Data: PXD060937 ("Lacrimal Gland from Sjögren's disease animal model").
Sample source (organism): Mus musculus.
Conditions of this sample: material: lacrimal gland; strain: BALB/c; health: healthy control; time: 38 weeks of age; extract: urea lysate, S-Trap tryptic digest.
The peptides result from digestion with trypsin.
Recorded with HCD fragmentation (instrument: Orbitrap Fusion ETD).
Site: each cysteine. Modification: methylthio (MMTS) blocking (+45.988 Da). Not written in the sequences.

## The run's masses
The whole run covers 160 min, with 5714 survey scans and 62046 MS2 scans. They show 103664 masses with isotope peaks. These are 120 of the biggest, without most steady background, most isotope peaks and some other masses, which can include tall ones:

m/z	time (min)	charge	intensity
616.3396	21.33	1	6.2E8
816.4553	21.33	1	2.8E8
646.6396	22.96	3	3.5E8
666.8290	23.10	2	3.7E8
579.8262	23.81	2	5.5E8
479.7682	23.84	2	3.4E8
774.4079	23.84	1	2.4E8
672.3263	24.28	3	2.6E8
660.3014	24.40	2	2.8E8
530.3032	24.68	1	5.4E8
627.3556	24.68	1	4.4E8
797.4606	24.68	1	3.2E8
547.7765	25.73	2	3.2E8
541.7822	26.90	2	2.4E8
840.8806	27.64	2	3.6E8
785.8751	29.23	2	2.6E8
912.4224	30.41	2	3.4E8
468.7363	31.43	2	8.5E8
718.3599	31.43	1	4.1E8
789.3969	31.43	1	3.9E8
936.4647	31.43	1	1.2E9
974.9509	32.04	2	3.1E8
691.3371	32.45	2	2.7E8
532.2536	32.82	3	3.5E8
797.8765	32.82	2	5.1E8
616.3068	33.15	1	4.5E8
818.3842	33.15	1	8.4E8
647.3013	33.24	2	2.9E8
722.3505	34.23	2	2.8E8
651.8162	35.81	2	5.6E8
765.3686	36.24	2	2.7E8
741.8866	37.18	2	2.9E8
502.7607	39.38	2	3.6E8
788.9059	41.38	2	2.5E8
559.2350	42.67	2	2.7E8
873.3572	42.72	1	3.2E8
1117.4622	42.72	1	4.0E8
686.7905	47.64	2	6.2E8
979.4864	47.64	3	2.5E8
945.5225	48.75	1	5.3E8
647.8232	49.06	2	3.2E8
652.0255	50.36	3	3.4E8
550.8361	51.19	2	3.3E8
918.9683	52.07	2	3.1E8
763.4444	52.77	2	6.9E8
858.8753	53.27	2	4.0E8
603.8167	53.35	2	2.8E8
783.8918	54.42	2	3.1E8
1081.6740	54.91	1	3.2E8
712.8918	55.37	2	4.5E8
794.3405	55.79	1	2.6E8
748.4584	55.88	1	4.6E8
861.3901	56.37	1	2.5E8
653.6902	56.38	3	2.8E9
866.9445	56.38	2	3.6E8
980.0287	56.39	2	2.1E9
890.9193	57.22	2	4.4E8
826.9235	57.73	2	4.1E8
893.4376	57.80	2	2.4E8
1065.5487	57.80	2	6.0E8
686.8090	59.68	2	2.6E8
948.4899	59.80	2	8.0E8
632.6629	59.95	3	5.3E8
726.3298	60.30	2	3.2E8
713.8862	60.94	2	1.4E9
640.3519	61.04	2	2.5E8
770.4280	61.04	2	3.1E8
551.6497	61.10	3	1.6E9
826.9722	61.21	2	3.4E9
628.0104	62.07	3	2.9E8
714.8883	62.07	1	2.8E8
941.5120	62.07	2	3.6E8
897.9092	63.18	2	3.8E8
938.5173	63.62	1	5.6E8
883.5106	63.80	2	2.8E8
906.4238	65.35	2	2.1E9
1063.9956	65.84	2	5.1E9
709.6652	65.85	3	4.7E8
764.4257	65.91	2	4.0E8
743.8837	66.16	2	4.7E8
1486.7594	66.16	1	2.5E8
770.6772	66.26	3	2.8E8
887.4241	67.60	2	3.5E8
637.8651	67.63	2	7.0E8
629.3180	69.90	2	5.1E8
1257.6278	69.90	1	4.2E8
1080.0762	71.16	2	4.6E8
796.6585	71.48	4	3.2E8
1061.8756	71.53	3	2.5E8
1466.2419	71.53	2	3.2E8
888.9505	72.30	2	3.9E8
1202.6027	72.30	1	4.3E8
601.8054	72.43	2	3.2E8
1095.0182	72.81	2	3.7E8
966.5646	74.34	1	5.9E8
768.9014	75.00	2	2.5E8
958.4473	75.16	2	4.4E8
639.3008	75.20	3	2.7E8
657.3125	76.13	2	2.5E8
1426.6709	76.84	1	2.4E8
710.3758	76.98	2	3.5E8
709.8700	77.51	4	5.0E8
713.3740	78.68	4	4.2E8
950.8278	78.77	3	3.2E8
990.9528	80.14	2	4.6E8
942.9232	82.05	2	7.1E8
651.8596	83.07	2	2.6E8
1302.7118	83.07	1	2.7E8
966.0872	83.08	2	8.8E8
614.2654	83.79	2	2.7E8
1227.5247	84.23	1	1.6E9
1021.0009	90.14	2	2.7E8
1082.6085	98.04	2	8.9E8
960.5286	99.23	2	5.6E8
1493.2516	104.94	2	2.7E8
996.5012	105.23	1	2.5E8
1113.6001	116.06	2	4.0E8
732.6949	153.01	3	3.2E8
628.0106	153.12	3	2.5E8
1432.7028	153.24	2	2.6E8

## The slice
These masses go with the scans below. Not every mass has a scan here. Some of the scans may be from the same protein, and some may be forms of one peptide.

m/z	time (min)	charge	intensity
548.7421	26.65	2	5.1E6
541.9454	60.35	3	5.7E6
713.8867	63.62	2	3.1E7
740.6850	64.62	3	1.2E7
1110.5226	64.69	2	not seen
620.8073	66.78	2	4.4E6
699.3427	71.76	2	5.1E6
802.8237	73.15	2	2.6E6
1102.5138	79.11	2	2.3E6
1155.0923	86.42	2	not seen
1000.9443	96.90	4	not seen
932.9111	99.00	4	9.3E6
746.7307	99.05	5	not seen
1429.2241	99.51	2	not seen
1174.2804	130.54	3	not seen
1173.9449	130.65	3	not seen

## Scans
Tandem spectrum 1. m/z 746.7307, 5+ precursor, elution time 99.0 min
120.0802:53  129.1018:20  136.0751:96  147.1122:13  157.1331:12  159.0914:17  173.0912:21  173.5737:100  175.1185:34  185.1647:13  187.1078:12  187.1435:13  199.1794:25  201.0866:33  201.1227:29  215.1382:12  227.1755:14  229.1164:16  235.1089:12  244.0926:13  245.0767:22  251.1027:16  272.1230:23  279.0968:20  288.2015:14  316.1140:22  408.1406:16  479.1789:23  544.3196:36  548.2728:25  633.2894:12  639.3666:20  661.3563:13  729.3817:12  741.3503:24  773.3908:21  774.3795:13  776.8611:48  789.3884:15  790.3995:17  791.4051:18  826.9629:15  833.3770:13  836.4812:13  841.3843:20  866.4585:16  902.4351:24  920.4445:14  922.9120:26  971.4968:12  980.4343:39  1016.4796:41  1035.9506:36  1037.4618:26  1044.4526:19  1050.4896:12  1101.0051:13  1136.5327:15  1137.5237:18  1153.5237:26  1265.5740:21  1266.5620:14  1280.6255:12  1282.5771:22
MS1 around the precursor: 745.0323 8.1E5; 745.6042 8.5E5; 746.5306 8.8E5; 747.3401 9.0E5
First choice: AEAYLIEEMYDEAIQDYEAAQEHNENDQQIR selected as M+1
Certainty: 99%
Close rivals: nothing close
From: DnaJ homolog subfamily C member 3 (Dnajc3, Q91YW3)
Matched peaks: 175.1185 is y1+, 288.2015 is y2+, 544.3196 is y4+, 773.3908 is y6+, 902.4351 is y7+, 1016.4796 is y8+, 1153.5237 is y9+, 1282.5771 is y10+, 741.3503 is y12++, 776.8611 is y13++, 841.3843 is y14++, 922.9120 is y15++, 980.4343 is y16++, 1044.4526 is y17++, 1101.0051 is y18++, 1136.5327 is y19++, 201.0866 is b2+, 272.1230 is b3+, 548.2728 is b5+, 661.3563 is b6+, 790.3995 is b7+, 1050.4896 is b9+, 1265.5740 is y10-NH3+, 633.2894 is y10-NH3++, 1035.9506 is y17-NH3++, 173.0912 is a2+, 199.1794 is internal LI-CO, 227.1755 is internal LI, 235.1089 is internal AY, 244.0926 is internal QD, 245.0767 is internal DE, 251.1027 is internal YD-CO, 279.0968 is internal YD, 316.1140 is internal DEA, 408.1406 is internal YDE, 479.1789 is internal YDEA, 136.0751 is imm Y, 791.4051 is b7+ M+1

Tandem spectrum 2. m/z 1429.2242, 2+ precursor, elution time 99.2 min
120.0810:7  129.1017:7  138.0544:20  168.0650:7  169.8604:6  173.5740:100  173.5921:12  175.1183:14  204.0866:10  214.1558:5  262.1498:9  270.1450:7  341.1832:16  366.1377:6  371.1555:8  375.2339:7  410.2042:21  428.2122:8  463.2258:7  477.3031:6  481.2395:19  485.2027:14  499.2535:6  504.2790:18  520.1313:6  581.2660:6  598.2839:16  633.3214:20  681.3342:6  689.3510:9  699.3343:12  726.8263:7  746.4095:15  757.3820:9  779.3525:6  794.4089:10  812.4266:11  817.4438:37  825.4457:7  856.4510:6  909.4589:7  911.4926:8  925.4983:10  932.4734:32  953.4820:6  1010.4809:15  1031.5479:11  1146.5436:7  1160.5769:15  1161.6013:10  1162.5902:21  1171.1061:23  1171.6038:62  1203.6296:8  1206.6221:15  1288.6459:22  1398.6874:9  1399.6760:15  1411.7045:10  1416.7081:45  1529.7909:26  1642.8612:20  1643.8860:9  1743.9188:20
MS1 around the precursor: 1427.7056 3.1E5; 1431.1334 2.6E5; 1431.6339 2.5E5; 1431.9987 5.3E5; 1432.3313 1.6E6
First choice: SVTASAPGSENLTLIQQEVDALEELSR
Certainty: 99%
Close rivals: nothing close
From: Golgi pH regulator (Gpr89, Q8BS95)
Matched peaks: 175.1183 is y1+, 262.1498 is y2+, 375.2339 is y3+, 504.2790 is y4+, 633.3214 is y5+, 746.4095 is y6+, 817.4438 is y7+, 932.4734 is y8+, 1031.5479 is y9+, 1160.5769 is y10+, 1288.6459 is y11+, 1416.7081 is y12+, 1529.7909 is y13+, 1642.8612 is y14+, 1743.9188 is y15+, 1171.1061 is y21++, 1206.6221 is y22++, 1398.6874 is y12-H2O+, 1399.6760 is y12-NH3+, 1162.5902 is y21-NH3++, 270.1450 is b3-H2O+, 341.1832 is b4-H2O+, 428.2122 is b5-H2O+, 499.2535 is b6-H2O+, 371.1555 is internal PGSE, 485.2027 is internal PGSEN, 598.2839 is internal PGSENL, 1171.6038 is y21++ M+1

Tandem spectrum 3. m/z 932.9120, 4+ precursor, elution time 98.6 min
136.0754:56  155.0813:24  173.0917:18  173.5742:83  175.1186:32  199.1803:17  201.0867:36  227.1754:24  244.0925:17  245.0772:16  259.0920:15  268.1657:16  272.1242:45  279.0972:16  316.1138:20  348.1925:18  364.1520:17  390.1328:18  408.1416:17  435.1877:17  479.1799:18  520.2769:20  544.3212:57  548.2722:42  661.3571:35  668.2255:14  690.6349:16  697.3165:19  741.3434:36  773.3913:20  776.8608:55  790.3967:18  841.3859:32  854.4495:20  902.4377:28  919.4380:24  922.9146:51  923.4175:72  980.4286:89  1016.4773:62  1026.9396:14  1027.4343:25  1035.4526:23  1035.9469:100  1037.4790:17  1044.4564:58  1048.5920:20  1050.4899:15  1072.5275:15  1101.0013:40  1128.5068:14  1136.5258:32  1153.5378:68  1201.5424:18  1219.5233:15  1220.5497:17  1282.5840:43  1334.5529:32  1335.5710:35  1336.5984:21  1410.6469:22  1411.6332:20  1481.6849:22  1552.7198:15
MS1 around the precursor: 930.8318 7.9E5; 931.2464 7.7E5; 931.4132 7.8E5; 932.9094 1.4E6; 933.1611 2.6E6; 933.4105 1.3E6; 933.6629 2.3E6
First choice: AEAYLIEEMYDEAIQDYEAAQEHNENDQQIR
Certainty: 99%
Close rivals: nothing close
From: DnaJ homolog subfamily C member 3 (Dnajc3, Q91YW3)
Matched peaks: 175.1186 is y1+, 544.3212 is y4+, 773.3913 is y6+, 902.4377 is y7+, 1016.4773 is y8+, 1153.5378 is y9+, 1282.5840 is y10+, 1410.6469 is y11+, 1481.6849 is y12+, 741.3434 is y12++, 1552.7198 is y13+, 776.8608 is y13++, 841.3859 is y14++, 922.9146 is y15++, 980.4286 is y16++, 1044.4564 is y17++, 1101.0013 is y18++, 1136.5258 is y19++, 201.0867 is b2+, 272.1242 is b3+, 435.1877 is b4+, 548.2722 is b5+, 661.3571 is b6+, 790.3967 is b7+, 919.4380 is b8+, 1050.4899 is b9+, 697.3165 is y11-NH3++, 1035.4526 is y17-H2O++, 1035.9469 is y17-NH3++, 173.0917 is a2+, 520.2769 is a5+, 199.1803 is internal LI-CO, 227.1754 is internal LI, 244.0925 is internal QD, 245.0772 is internal DE, 259.0920 is internal EE, 279.0972 is internal YD, 316.1138 is internal DEA, 348.1925 is internal AYL, 364.1520 is internal EAY, 390.1328 is internal EEM, 408.1416 is internal YDE, 479.1799 is internal YDEA, 136.0754 is imm Y, 923.4175 is y15++ M+1

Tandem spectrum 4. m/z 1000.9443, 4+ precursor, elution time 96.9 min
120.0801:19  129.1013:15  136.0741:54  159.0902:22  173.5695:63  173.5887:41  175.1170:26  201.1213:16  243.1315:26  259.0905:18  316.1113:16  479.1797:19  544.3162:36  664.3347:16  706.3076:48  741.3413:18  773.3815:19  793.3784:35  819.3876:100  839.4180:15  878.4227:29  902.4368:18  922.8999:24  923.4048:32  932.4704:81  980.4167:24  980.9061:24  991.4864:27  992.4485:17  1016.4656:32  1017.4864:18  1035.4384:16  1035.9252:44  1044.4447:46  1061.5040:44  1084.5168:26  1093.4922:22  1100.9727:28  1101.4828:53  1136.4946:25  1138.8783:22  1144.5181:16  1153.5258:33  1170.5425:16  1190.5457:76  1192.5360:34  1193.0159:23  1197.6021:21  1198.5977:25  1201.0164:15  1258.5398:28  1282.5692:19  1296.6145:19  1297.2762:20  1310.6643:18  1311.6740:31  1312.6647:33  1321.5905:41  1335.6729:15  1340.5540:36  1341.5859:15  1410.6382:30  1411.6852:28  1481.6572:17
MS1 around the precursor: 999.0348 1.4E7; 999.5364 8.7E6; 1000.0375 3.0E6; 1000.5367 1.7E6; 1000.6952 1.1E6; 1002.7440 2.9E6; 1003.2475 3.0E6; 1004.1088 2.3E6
First choice: DRAEAYLIEEMYDEAIQDYEAAQEHNENDQQIR selected as M+1
Certainty: 99%
Close rivals: nothing close
From: DnaJ homolog subfamily C member 3 (Dnajc3, Q91YW3)
Matched peaks: 175.1170 is y1+, 544.3162 is y4+, 773.3815 is y6+, 902.4368 is y7+, 1016.4656 is y8+, 1153.5258 is y9+, 1282.5692 is y10+, 1410.6382 is y11+, 1481.6572 is y12+, 741.3413 is y12++, 922.8999 is y15++, 980.4167 is y16++, 1044.4447 is y17++, 1100.9727 is y18++, 1136.4946 is y19++, 1201.0164 is y20++, 1258.5398 is y21++, 706.3076 is b6+, 819.3876 is b7+, 932.4704 is b8+, 1061.5040 is b9+, 1190.5457 is b10+, 1321.5905 is b11+, 1035.4384 is y17-H2O++, 1035.9252 is y17-NH3++, 243.1315 is internal IE, 259.0905 is internal EE, 316.1113 is internal DEA, 136.0741 is imm Y, 923.4048 is y15++ M+1, 1101.4828 is y18++ M+1

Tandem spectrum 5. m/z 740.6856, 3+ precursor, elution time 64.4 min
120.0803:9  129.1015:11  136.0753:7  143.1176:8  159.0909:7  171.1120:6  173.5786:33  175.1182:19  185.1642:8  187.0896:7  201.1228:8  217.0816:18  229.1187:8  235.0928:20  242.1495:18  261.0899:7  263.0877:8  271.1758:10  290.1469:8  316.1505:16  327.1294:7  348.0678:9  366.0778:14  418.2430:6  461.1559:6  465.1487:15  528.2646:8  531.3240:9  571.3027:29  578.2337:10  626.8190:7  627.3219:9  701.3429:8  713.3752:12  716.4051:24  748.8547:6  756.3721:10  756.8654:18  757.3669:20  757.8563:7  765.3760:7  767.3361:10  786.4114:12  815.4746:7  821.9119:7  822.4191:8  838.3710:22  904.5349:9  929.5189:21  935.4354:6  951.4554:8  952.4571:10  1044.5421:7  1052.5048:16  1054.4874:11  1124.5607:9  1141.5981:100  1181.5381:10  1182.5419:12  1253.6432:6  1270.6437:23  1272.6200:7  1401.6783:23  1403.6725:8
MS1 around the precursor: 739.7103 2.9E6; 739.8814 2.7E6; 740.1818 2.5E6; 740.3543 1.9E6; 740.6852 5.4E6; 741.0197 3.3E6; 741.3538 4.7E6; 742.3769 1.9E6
First choice: ICSEVLQMEPDNVNALKDR
Certainty: 99%
Close rivals: nothing close
From: DnaJ homolog subfamily C member 3 (Dnajc3, Q91YW3)
Matched peaks: 175.1182 is y1+, 290.1469 is y2+, 418.2430 is y3+, 531.3240 is y4+, 716.4051 is y6+, 815.4746 is y7+, 929.5189 is y8+, 1044.5421 is y9+, 1141.5981 is y10+, 571.3027 is y10++, 1270.6437 is y11+, 1401.6783 is y12+, 701.3429 is y12++, 765.3760 is y13++, 821.9119 is y14++, 263.0877 is b2+, 578.2337 is b5+, 1124.5607 is y10-NH3+, 626.8190 is y11-H2O++, 756.3721 is y13-H2O++, 756.8654 is y13-NH3++, 461.1559 is b4-H2O+, 235.0928 is a2+, 201.1228 is internal EV-CO, 217.0816 is internal SE, 229.1187 is internal EV, 242.1495 is internal LQ, 261.0899 is internal ME, 316.1505 is internal SEV, 327.1294 is internal PDN, 348.0678 is internal CSE-H2O, 366.0778 is internal CSE, 465.1487 is internal CSEV, 627.3219 is y11-H2O++ M+1, 757.3669 is y13-NH3++ M+1, 822.4191 is y14++ M+1

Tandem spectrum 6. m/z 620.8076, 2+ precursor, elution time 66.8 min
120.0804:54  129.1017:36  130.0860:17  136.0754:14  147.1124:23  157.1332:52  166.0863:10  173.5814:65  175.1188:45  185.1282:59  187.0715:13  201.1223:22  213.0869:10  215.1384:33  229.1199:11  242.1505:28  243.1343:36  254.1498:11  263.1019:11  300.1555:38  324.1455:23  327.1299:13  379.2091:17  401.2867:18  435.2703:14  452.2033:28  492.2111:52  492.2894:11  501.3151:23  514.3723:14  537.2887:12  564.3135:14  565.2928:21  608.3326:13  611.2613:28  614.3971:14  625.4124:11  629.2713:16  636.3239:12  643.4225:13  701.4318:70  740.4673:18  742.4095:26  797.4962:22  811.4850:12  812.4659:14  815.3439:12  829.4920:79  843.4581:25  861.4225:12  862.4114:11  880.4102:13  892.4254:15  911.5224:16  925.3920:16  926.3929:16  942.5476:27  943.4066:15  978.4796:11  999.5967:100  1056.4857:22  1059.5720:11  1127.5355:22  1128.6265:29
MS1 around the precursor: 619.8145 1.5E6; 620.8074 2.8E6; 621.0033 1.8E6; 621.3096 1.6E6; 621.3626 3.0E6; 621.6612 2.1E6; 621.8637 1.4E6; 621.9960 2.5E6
First choice: LALQWHPDNF
Certainty: 99%
Close rivals: nothing close
From: DnaJ homolog subfamily C member 3 (Dnajc3, Q91YW3)
Matched peaks: 166.0863 is y1+, 492.2111 is y4+, 629.2713 is y5+, 815.3439 is y6+, 943.4066 is y7+, 1056.4857 is y8+, 1127.5355 is y9+, 185.1282 is b2+, 263.1019 is y2-NH3+, 611.2613 is y5-H2O+, 925.3920 is y7-H2O+, 926.3929 is y7-NH3+, 157.1332 is a2+, 327.1299 is internal PDN, 452.2033 is internal QWH, 565.2928 is internal LQWH, 120.0804 is imm F

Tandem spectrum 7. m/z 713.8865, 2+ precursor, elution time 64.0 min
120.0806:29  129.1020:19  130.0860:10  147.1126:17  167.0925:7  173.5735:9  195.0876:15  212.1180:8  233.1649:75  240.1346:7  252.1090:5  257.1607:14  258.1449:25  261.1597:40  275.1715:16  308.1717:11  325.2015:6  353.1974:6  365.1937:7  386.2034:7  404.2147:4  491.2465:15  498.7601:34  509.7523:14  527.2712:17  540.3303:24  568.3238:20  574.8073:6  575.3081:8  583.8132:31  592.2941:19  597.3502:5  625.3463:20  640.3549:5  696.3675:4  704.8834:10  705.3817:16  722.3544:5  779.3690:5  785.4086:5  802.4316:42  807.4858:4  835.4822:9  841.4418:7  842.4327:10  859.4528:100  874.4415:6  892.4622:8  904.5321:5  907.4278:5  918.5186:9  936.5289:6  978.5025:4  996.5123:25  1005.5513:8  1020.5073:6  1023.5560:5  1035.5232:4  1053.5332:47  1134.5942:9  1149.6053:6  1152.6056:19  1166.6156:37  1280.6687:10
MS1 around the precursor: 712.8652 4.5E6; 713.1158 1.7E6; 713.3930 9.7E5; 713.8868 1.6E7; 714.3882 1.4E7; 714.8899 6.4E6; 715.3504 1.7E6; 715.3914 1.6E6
First choice: FILEEINRHQK
Certainty: 90%
Close rivals: nothing close
From: Cytochrome P450 2C70 (Cyp2c70, Q91W64)
Matched peaks: 147.1126 is y1+, 275.1715 is y2+, 568.3238 is y4+, 1053.5332 is y8+, 527.2712 is y8++, 1166.6156 is y9+, 583.8132 is y9++, 640.3549 is y10++, 261.1597 is b2+, 859.4528 is b7+, 1152.6056 is b9+, 1280.6687 is b10+, 129.1020 is y1-H2O+, 130.0860 is y1-NH3+, 257.1607 is y2-H2O+, 258.1449 is y2-NH3+, 1035.5232 is y8-H2O+, 1149.6053 is y9-NH3+, 574.8073 is y9-H2O++, 575.3081 is y9-NH3++, 841.4418 is b7-H2O+, 842.4327 is b7-NH3+, 1134.5942 is b9-H2O+, 233.1649 is a2+, 704.8834 is precursor-H2O++, 705.3817 is precursor-NH3++, 120.0806 is imm F

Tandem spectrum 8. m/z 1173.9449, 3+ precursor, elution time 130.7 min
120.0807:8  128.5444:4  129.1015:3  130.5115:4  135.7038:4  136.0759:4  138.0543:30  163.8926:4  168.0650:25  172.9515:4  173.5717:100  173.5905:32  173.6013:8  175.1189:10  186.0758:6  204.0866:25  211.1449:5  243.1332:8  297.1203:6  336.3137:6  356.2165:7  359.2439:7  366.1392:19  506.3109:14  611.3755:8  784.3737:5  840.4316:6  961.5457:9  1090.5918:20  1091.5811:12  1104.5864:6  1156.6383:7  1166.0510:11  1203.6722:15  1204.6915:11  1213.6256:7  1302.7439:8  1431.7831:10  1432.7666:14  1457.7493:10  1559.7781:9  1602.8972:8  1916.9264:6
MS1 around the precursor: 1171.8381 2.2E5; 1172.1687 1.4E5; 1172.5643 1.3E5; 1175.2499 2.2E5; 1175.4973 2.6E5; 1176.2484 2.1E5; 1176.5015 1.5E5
First choice: AAQSLNELDYLSQGIDLSGIEVIENDLLFIAR
Certainty: 90%
Close rivals: nothing close
From: Conserved oligomeric Golgi complex subunit 5 (Cog5, Q8C0L8)
Matched peaks: 175.1189 is y1+, 359.2439 is y3+, 506.3109 is y4+, 961.5457 is y8+, 1090.5918 is y9+, 1203.6722 is y10+, 1302.7439 is y11+, 1431.7831 is y12+, 120.0807 is imm F, 136.0759 is imm Y

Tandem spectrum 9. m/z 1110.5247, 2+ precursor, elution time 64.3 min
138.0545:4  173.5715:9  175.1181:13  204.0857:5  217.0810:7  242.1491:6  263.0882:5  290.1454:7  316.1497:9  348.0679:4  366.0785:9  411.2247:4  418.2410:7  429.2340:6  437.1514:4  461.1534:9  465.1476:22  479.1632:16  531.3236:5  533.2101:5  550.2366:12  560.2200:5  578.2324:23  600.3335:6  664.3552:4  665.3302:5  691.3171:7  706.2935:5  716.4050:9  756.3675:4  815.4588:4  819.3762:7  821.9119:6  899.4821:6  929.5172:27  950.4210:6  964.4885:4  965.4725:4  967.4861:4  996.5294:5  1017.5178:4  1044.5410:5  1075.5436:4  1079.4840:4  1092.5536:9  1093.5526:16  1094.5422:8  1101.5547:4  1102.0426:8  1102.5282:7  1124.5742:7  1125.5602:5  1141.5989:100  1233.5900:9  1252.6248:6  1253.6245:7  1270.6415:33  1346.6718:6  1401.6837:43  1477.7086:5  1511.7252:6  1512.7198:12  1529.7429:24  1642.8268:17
The same neutral mass as scan 5, in a different charge state and at about the same time. The peaks in common include that scan's y4+, y6+, y8+, y9+, y10+, y11+, y12+ and y14++.
First choice: ICSEVLQMEPDNVNALKDR
Certainty: 99%
Close rivals: nothing close
From: DnaJ homolog subfamily C member 3 (Dnajc3, Q91YW3)
Matched peaks: 175.1181 is y1+, 290.1454 is y2+, 418.2410 is y3+, 531.3236 is y4+, 716.4050 is y6+, 929.5172 is y8+, 1044.5410 is y9+, 1141.5989 is y10+, 1270.6415 is y11+, 1401.6837 is y12+, 1529.7429 is y13+, 1642.8268 is y14+, 821.9119 is y14++, 263.0882 is b2+, 479.1632 is b4+, 578.2324 is b5+, 691.3171 is b6+, 819.3762 is b7+, 950.4210 is b8+, 1124.5742 is y10-NH3+, 1252.6248 is y11-H2O+, 1253.6245 is y11-NH3+, 1511.7252 is y13-H2O+, 1512.7198 is y13-NH3+, 756.3675 is y13-H2O++, 461.1534 is b4-H2O+, 560.2200 is b5-H2O+, 550.2366 is a5+, 217.0810 is internal SE, 242.1491 is internal LQ, 316.1497 is internal SEV, 348.0679 is internal CSE-H2O, 366.0785 is internal CSE, 429.2340 is internal SEVL, 465.1476 is internal CSEV

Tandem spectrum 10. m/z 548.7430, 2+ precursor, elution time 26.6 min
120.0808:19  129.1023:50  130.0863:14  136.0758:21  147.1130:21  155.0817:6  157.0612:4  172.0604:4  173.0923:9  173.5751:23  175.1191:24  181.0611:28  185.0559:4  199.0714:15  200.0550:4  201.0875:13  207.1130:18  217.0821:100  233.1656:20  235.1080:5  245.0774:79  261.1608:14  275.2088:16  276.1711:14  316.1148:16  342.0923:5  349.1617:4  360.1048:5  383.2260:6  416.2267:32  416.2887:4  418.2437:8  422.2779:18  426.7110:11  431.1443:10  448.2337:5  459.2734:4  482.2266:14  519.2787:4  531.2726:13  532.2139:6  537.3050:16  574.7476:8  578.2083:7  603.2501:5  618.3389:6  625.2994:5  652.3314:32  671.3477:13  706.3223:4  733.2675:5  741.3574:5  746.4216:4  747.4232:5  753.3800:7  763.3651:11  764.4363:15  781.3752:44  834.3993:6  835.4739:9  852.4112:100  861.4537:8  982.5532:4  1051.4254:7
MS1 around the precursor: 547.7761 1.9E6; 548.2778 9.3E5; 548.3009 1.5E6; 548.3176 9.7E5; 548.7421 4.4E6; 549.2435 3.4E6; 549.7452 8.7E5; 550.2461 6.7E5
First choice: DEAEDDFKK
Certainty: 99%
Close rivals: nothing close
From: DnaJ homolog subfamily C member 3 (Dnajc3, Q91YW3)
Matched peaks: 147.1130 is y1+, 275.2088 is y2+, 422.2779 is y3+, 537.3050 is y4+, 652.3314 is y5+, 781.3752 is y6+, 852.4112 is y7+, 426.7110 is y7++, 245.0774 is b2+, 316.1148 is b3+, 129.1023 is y1-H2O+, 130.0863 is y1-NH3+, 763.3651 is y6-H2O+, 834.3993 is y7-H2O+, 482.2266 is y8-H2O++, 217.0821 is a2+, 173.0923 is internal EA-CO, 201.0875 is internal EA, 276.1711 is internal FK, 342.0923 is internal EDD-H2O, 360.1048 is internal EDD, 431.1443 is internal AEDD, 120.0808 is imm F

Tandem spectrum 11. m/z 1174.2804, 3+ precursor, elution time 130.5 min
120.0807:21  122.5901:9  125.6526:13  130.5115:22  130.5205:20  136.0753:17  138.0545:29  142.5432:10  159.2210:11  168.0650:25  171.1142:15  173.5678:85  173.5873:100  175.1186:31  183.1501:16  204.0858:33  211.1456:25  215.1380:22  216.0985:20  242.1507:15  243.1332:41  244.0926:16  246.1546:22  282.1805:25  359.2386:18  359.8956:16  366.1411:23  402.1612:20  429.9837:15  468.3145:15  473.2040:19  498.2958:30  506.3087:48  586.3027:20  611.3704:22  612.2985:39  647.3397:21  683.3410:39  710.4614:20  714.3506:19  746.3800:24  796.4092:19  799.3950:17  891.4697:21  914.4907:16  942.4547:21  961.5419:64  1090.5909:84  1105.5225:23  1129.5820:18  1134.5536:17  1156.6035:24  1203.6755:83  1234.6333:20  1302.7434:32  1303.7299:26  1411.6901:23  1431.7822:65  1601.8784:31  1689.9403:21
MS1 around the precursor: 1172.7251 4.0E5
First choice: AAQSLNELDYLSQGIDLSGIEVIENDLLFIAR selected as M+1
Certainty: 90%
Close rivals: nothing close
From: Conserved oligomeric Golgi complex subunit 5 (Cog5, Q8C0L8)
Matched peaks: 175.1186 is y1+, 246.1546 is y2+, 359.2386 is y3+, 506.3087 is y4+, 961.5419 is y8+, 1090.5909 is y9+, 1203.6755 is y10+, 1302.7434 is y11+, 1431.7822 is y12+, 1601.8784 is y14+, 714.3506 is b7+, 942.4547 is b9+, 1105.5225 is b10+, 120.0807 is imm F, 136.0753 is imm Y

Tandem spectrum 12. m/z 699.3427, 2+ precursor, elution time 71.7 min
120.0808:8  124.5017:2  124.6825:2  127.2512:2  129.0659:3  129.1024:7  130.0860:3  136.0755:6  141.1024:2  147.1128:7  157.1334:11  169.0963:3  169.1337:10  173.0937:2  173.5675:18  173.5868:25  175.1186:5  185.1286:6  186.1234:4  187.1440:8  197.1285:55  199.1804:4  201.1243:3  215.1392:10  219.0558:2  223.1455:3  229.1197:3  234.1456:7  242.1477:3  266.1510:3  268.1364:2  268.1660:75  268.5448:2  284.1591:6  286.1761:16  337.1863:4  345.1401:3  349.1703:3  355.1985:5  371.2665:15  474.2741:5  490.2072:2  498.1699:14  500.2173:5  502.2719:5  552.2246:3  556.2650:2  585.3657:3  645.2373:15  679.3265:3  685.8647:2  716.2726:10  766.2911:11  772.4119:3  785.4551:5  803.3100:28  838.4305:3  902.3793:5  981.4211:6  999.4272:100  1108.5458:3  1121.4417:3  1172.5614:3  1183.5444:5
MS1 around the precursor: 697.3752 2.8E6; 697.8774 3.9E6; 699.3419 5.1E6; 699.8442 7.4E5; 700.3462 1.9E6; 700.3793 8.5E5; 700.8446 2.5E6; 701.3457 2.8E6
First choice: LTAIPVSAFCDSK
Certainty: 99%
Close rivals: nothing close
From: Kynurenine--oxoglutarate transaminase 3 (Kyat3, Q71RI9)
Matched peaks: 147.1128 is y1+, 234.1456 is y2+, 349.1703 is y3+, 498.1699 is y4+, 645.2373 is y5+, 716.2726 is y6+, 803.3100 is y7+, 902.3793 is y8+, 999.4272 is y9+, 500.2173 is y9++, 1183.5444 is y11+, 215.1392 is b2+, 286.1761 is b3+, 129.1024 is y1-H2O+, 130.0860 is y1-NH3+, 981.4211 is y9-H2O+, 197.1285 is b2-H2O+, 268.1660 is b3-H2O+, 187.1440 is a2+, 157.1334 is internal AI-CO, 173.0937 is internal TA, 185.1286 is internal AI, 266.1510 is internal PVS-H2O, 284.1591 is internal PVS, 355.1985 is internal PVSA, 120.0808 is imm F

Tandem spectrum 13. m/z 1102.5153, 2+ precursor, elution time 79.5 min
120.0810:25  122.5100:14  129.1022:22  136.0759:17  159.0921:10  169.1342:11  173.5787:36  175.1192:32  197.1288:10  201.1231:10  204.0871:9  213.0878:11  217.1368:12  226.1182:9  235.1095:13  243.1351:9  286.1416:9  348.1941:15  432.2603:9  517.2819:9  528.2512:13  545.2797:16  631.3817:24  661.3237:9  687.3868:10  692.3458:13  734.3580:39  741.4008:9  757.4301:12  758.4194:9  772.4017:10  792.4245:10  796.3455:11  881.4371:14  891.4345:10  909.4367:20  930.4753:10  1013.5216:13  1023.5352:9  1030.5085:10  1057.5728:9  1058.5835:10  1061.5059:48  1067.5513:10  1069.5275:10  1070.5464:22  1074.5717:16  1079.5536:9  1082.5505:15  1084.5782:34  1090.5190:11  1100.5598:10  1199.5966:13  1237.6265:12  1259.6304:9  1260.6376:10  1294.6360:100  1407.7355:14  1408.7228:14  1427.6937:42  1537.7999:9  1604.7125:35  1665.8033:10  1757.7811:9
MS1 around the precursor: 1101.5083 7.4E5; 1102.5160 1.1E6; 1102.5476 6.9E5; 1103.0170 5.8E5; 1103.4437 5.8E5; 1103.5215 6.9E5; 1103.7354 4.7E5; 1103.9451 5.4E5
First choice: KCFIEEIPDETMVIGNYR selected as M+1
Certainty: 90%
Close rivals: nothing close
From: Transmembrane emp24 domain-containing protein 9 (Tmed9, Q99KF1)
Matched peaks: 175.1192 is y1+, 1082.5505 is y9+, 1294.6360 is y11+, 1407.7355 is y12+, 1665.8033 is y14+, 796.3455 is b6+, 909.4367 is b7+, 881.4371 is y15-NH3++, 891.4345 is b7-H2O+, 120.0810 is imm F, 136.0759 is imm Y

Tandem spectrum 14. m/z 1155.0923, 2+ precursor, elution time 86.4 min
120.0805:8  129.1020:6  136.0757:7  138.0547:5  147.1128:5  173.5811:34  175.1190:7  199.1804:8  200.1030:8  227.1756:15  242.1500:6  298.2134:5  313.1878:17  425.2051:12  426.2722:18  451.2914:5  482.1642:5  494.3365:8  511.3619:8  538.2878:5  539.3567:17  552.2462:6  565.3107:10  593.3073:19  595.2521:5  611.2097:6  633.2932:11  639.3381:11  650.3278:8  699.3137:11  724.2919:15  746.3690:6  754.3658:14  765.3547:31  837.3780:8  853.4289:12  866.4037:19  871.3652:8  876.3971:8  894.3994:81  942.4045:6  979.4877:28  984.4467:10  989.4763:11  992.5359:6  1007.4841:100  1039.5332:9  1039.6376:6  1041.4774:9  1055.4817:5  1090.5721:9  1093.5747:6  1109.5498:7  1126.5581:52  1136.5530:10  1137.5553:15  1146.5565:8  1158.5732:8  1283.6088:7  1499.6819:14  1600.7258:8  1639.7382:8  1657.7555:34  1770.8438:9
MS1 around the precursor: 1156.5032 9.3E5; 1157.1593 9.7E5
First choice: LLAQLLGTSEEDSVVDTIYDK
Certainty: 99%
Close rivals: nothing close
From: MYG1 exonuclease (Myg1, Q9JK81)
Matched peaks: 147.1128 is y1+, 425.2051 is y3+, 538.2878 is y4+, 639.3381 is y5+, 754.3658 is y6+, 853.4289 is y7+, 1039.5332 is y9+, 1283.6088 is y11+, 1499.6819 is y13+, 1600.7258 is y14+, 1657.7555 is y15+, 1770.8438 is y16+, 227.1756 is b2+, 298.2134 is b3+, 426.2722 is b4+, 539.3567 is b5+, 129.1020 is y1-H2O+, 1136.5530 is y10-H2O+, 633.2932 is y11-H2O++, 1639.7382 is y15-H2O+, 199.1804 is a2+, 511.3619 is a5+, 313.1878 is internal LAQ, 136.0757 is imm Y

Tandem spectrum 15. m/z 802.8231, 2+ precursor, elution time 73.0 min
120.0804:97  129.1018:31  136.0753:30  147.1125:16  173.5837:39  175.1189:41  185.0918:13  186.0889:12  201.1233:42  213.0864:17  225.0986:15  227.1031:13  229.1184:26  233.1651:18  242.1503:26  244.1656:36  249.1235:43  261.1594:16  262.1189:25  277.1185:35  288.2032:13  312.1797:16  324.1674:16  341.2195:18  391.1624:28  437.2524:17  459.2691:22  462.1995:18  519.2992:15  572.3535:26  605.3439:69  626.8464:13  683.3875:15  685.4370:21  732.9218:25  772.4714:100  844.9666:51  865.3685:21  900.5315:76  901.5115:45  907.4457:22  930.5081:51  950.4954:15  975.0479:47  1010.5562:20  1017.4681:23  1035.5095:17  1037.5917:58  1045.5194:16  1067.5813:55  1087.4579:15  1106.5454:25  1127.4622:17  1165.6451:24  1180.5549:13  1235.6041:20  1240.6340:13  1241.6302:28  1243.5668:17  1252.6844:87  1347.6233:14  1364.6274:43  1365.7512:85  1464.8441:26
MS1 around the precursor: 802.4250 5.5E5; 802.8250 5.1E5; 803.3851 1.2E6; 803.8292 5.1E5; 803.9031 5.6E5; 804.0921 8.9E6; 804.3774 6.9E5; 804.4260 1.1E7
First choice: MDDPECYFNSLPK
Certainty: 90%
Close rivals: nothing close
From: Kynurenine--oxoglutarate transaminase 3 (Kyat3, Q71RI9)
Matched peaks: 147.1125 is y1+, 244.1656 is y2+, 1017.4681 is y8+, 1243.5668 is y10+, 129.1018 is y1-H2O+, 120.0804 is imm F, 136.0753 is imm Y

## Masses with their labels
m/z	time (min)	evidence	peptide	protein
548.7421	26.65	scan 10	DEAEDDFKK	Dnajc3
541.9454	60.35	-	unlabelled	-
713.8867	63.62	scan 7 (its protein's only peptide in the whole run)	FILEEINRHQK	Cyp2c70 (rests on one peptide)
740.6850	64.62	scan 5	ICSEVLQMEPDNVNALKDR	Dnajc3
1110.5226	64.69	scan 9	ICSEVLQMEPDNVNALKDR	Dnajc3
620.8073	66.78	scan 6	LALQWHPDNF	Dnajc3
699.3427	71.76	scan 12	LTAIPVSAFCDSK	Kyat3
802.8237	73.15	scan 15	MDDPECYFNSLPK	Kyat3
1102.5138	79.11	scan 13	KCFIEEIPDETMVIGNYR selected as M+1	Tmed9
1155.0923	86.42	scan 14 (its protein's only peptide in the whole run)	LLAQLLGTSEEDSVVDTIYDK	Myg1 (rests on one peptide)
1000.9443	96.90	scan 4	DRAEAYLIEEMYDEAIQDYEAAQEHNENDQQIR selected as M+1	Dnajc3
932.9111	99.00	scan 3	AEAYLIEEMYDEAIQDYEAAQEHNENDQQIR	Dnajc3
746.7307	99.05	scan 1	AEAYLIEEMYDEAIQDYEAAQEHNENDQQIR selected as M+1	Dnajc3
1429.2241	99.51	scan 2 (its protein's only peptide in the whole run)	SVTASAPGSENLTLIQQEVDALEELSR	Gpr89 (rests on one peptide)
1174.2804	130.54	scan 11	AAQSLNELDYLSQGIDLSGIEVIENDLLFIAR selected as M+1	Cog5
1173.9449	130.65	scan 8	AAQSLNELDYLSQGIDLSGIEVIENDLLFIAR	Cog5

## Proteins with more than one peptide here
- Scans 1, 3, 4, 5, 6, 9 and 10: 5 peptides of DnaJ homolog subfamily C member 3 (Dnajc3, Q91YW3). These scans cover residues 122-130, 328-377 and 417-426 of its 504 residues.
- Scans 12 and 15: 2 peptides of Kynurenine--oxoglutarate transaminase 3 (Kyat3, Q71RI9). These scans cover residues 333-345 and 408-420 of its 455 residues.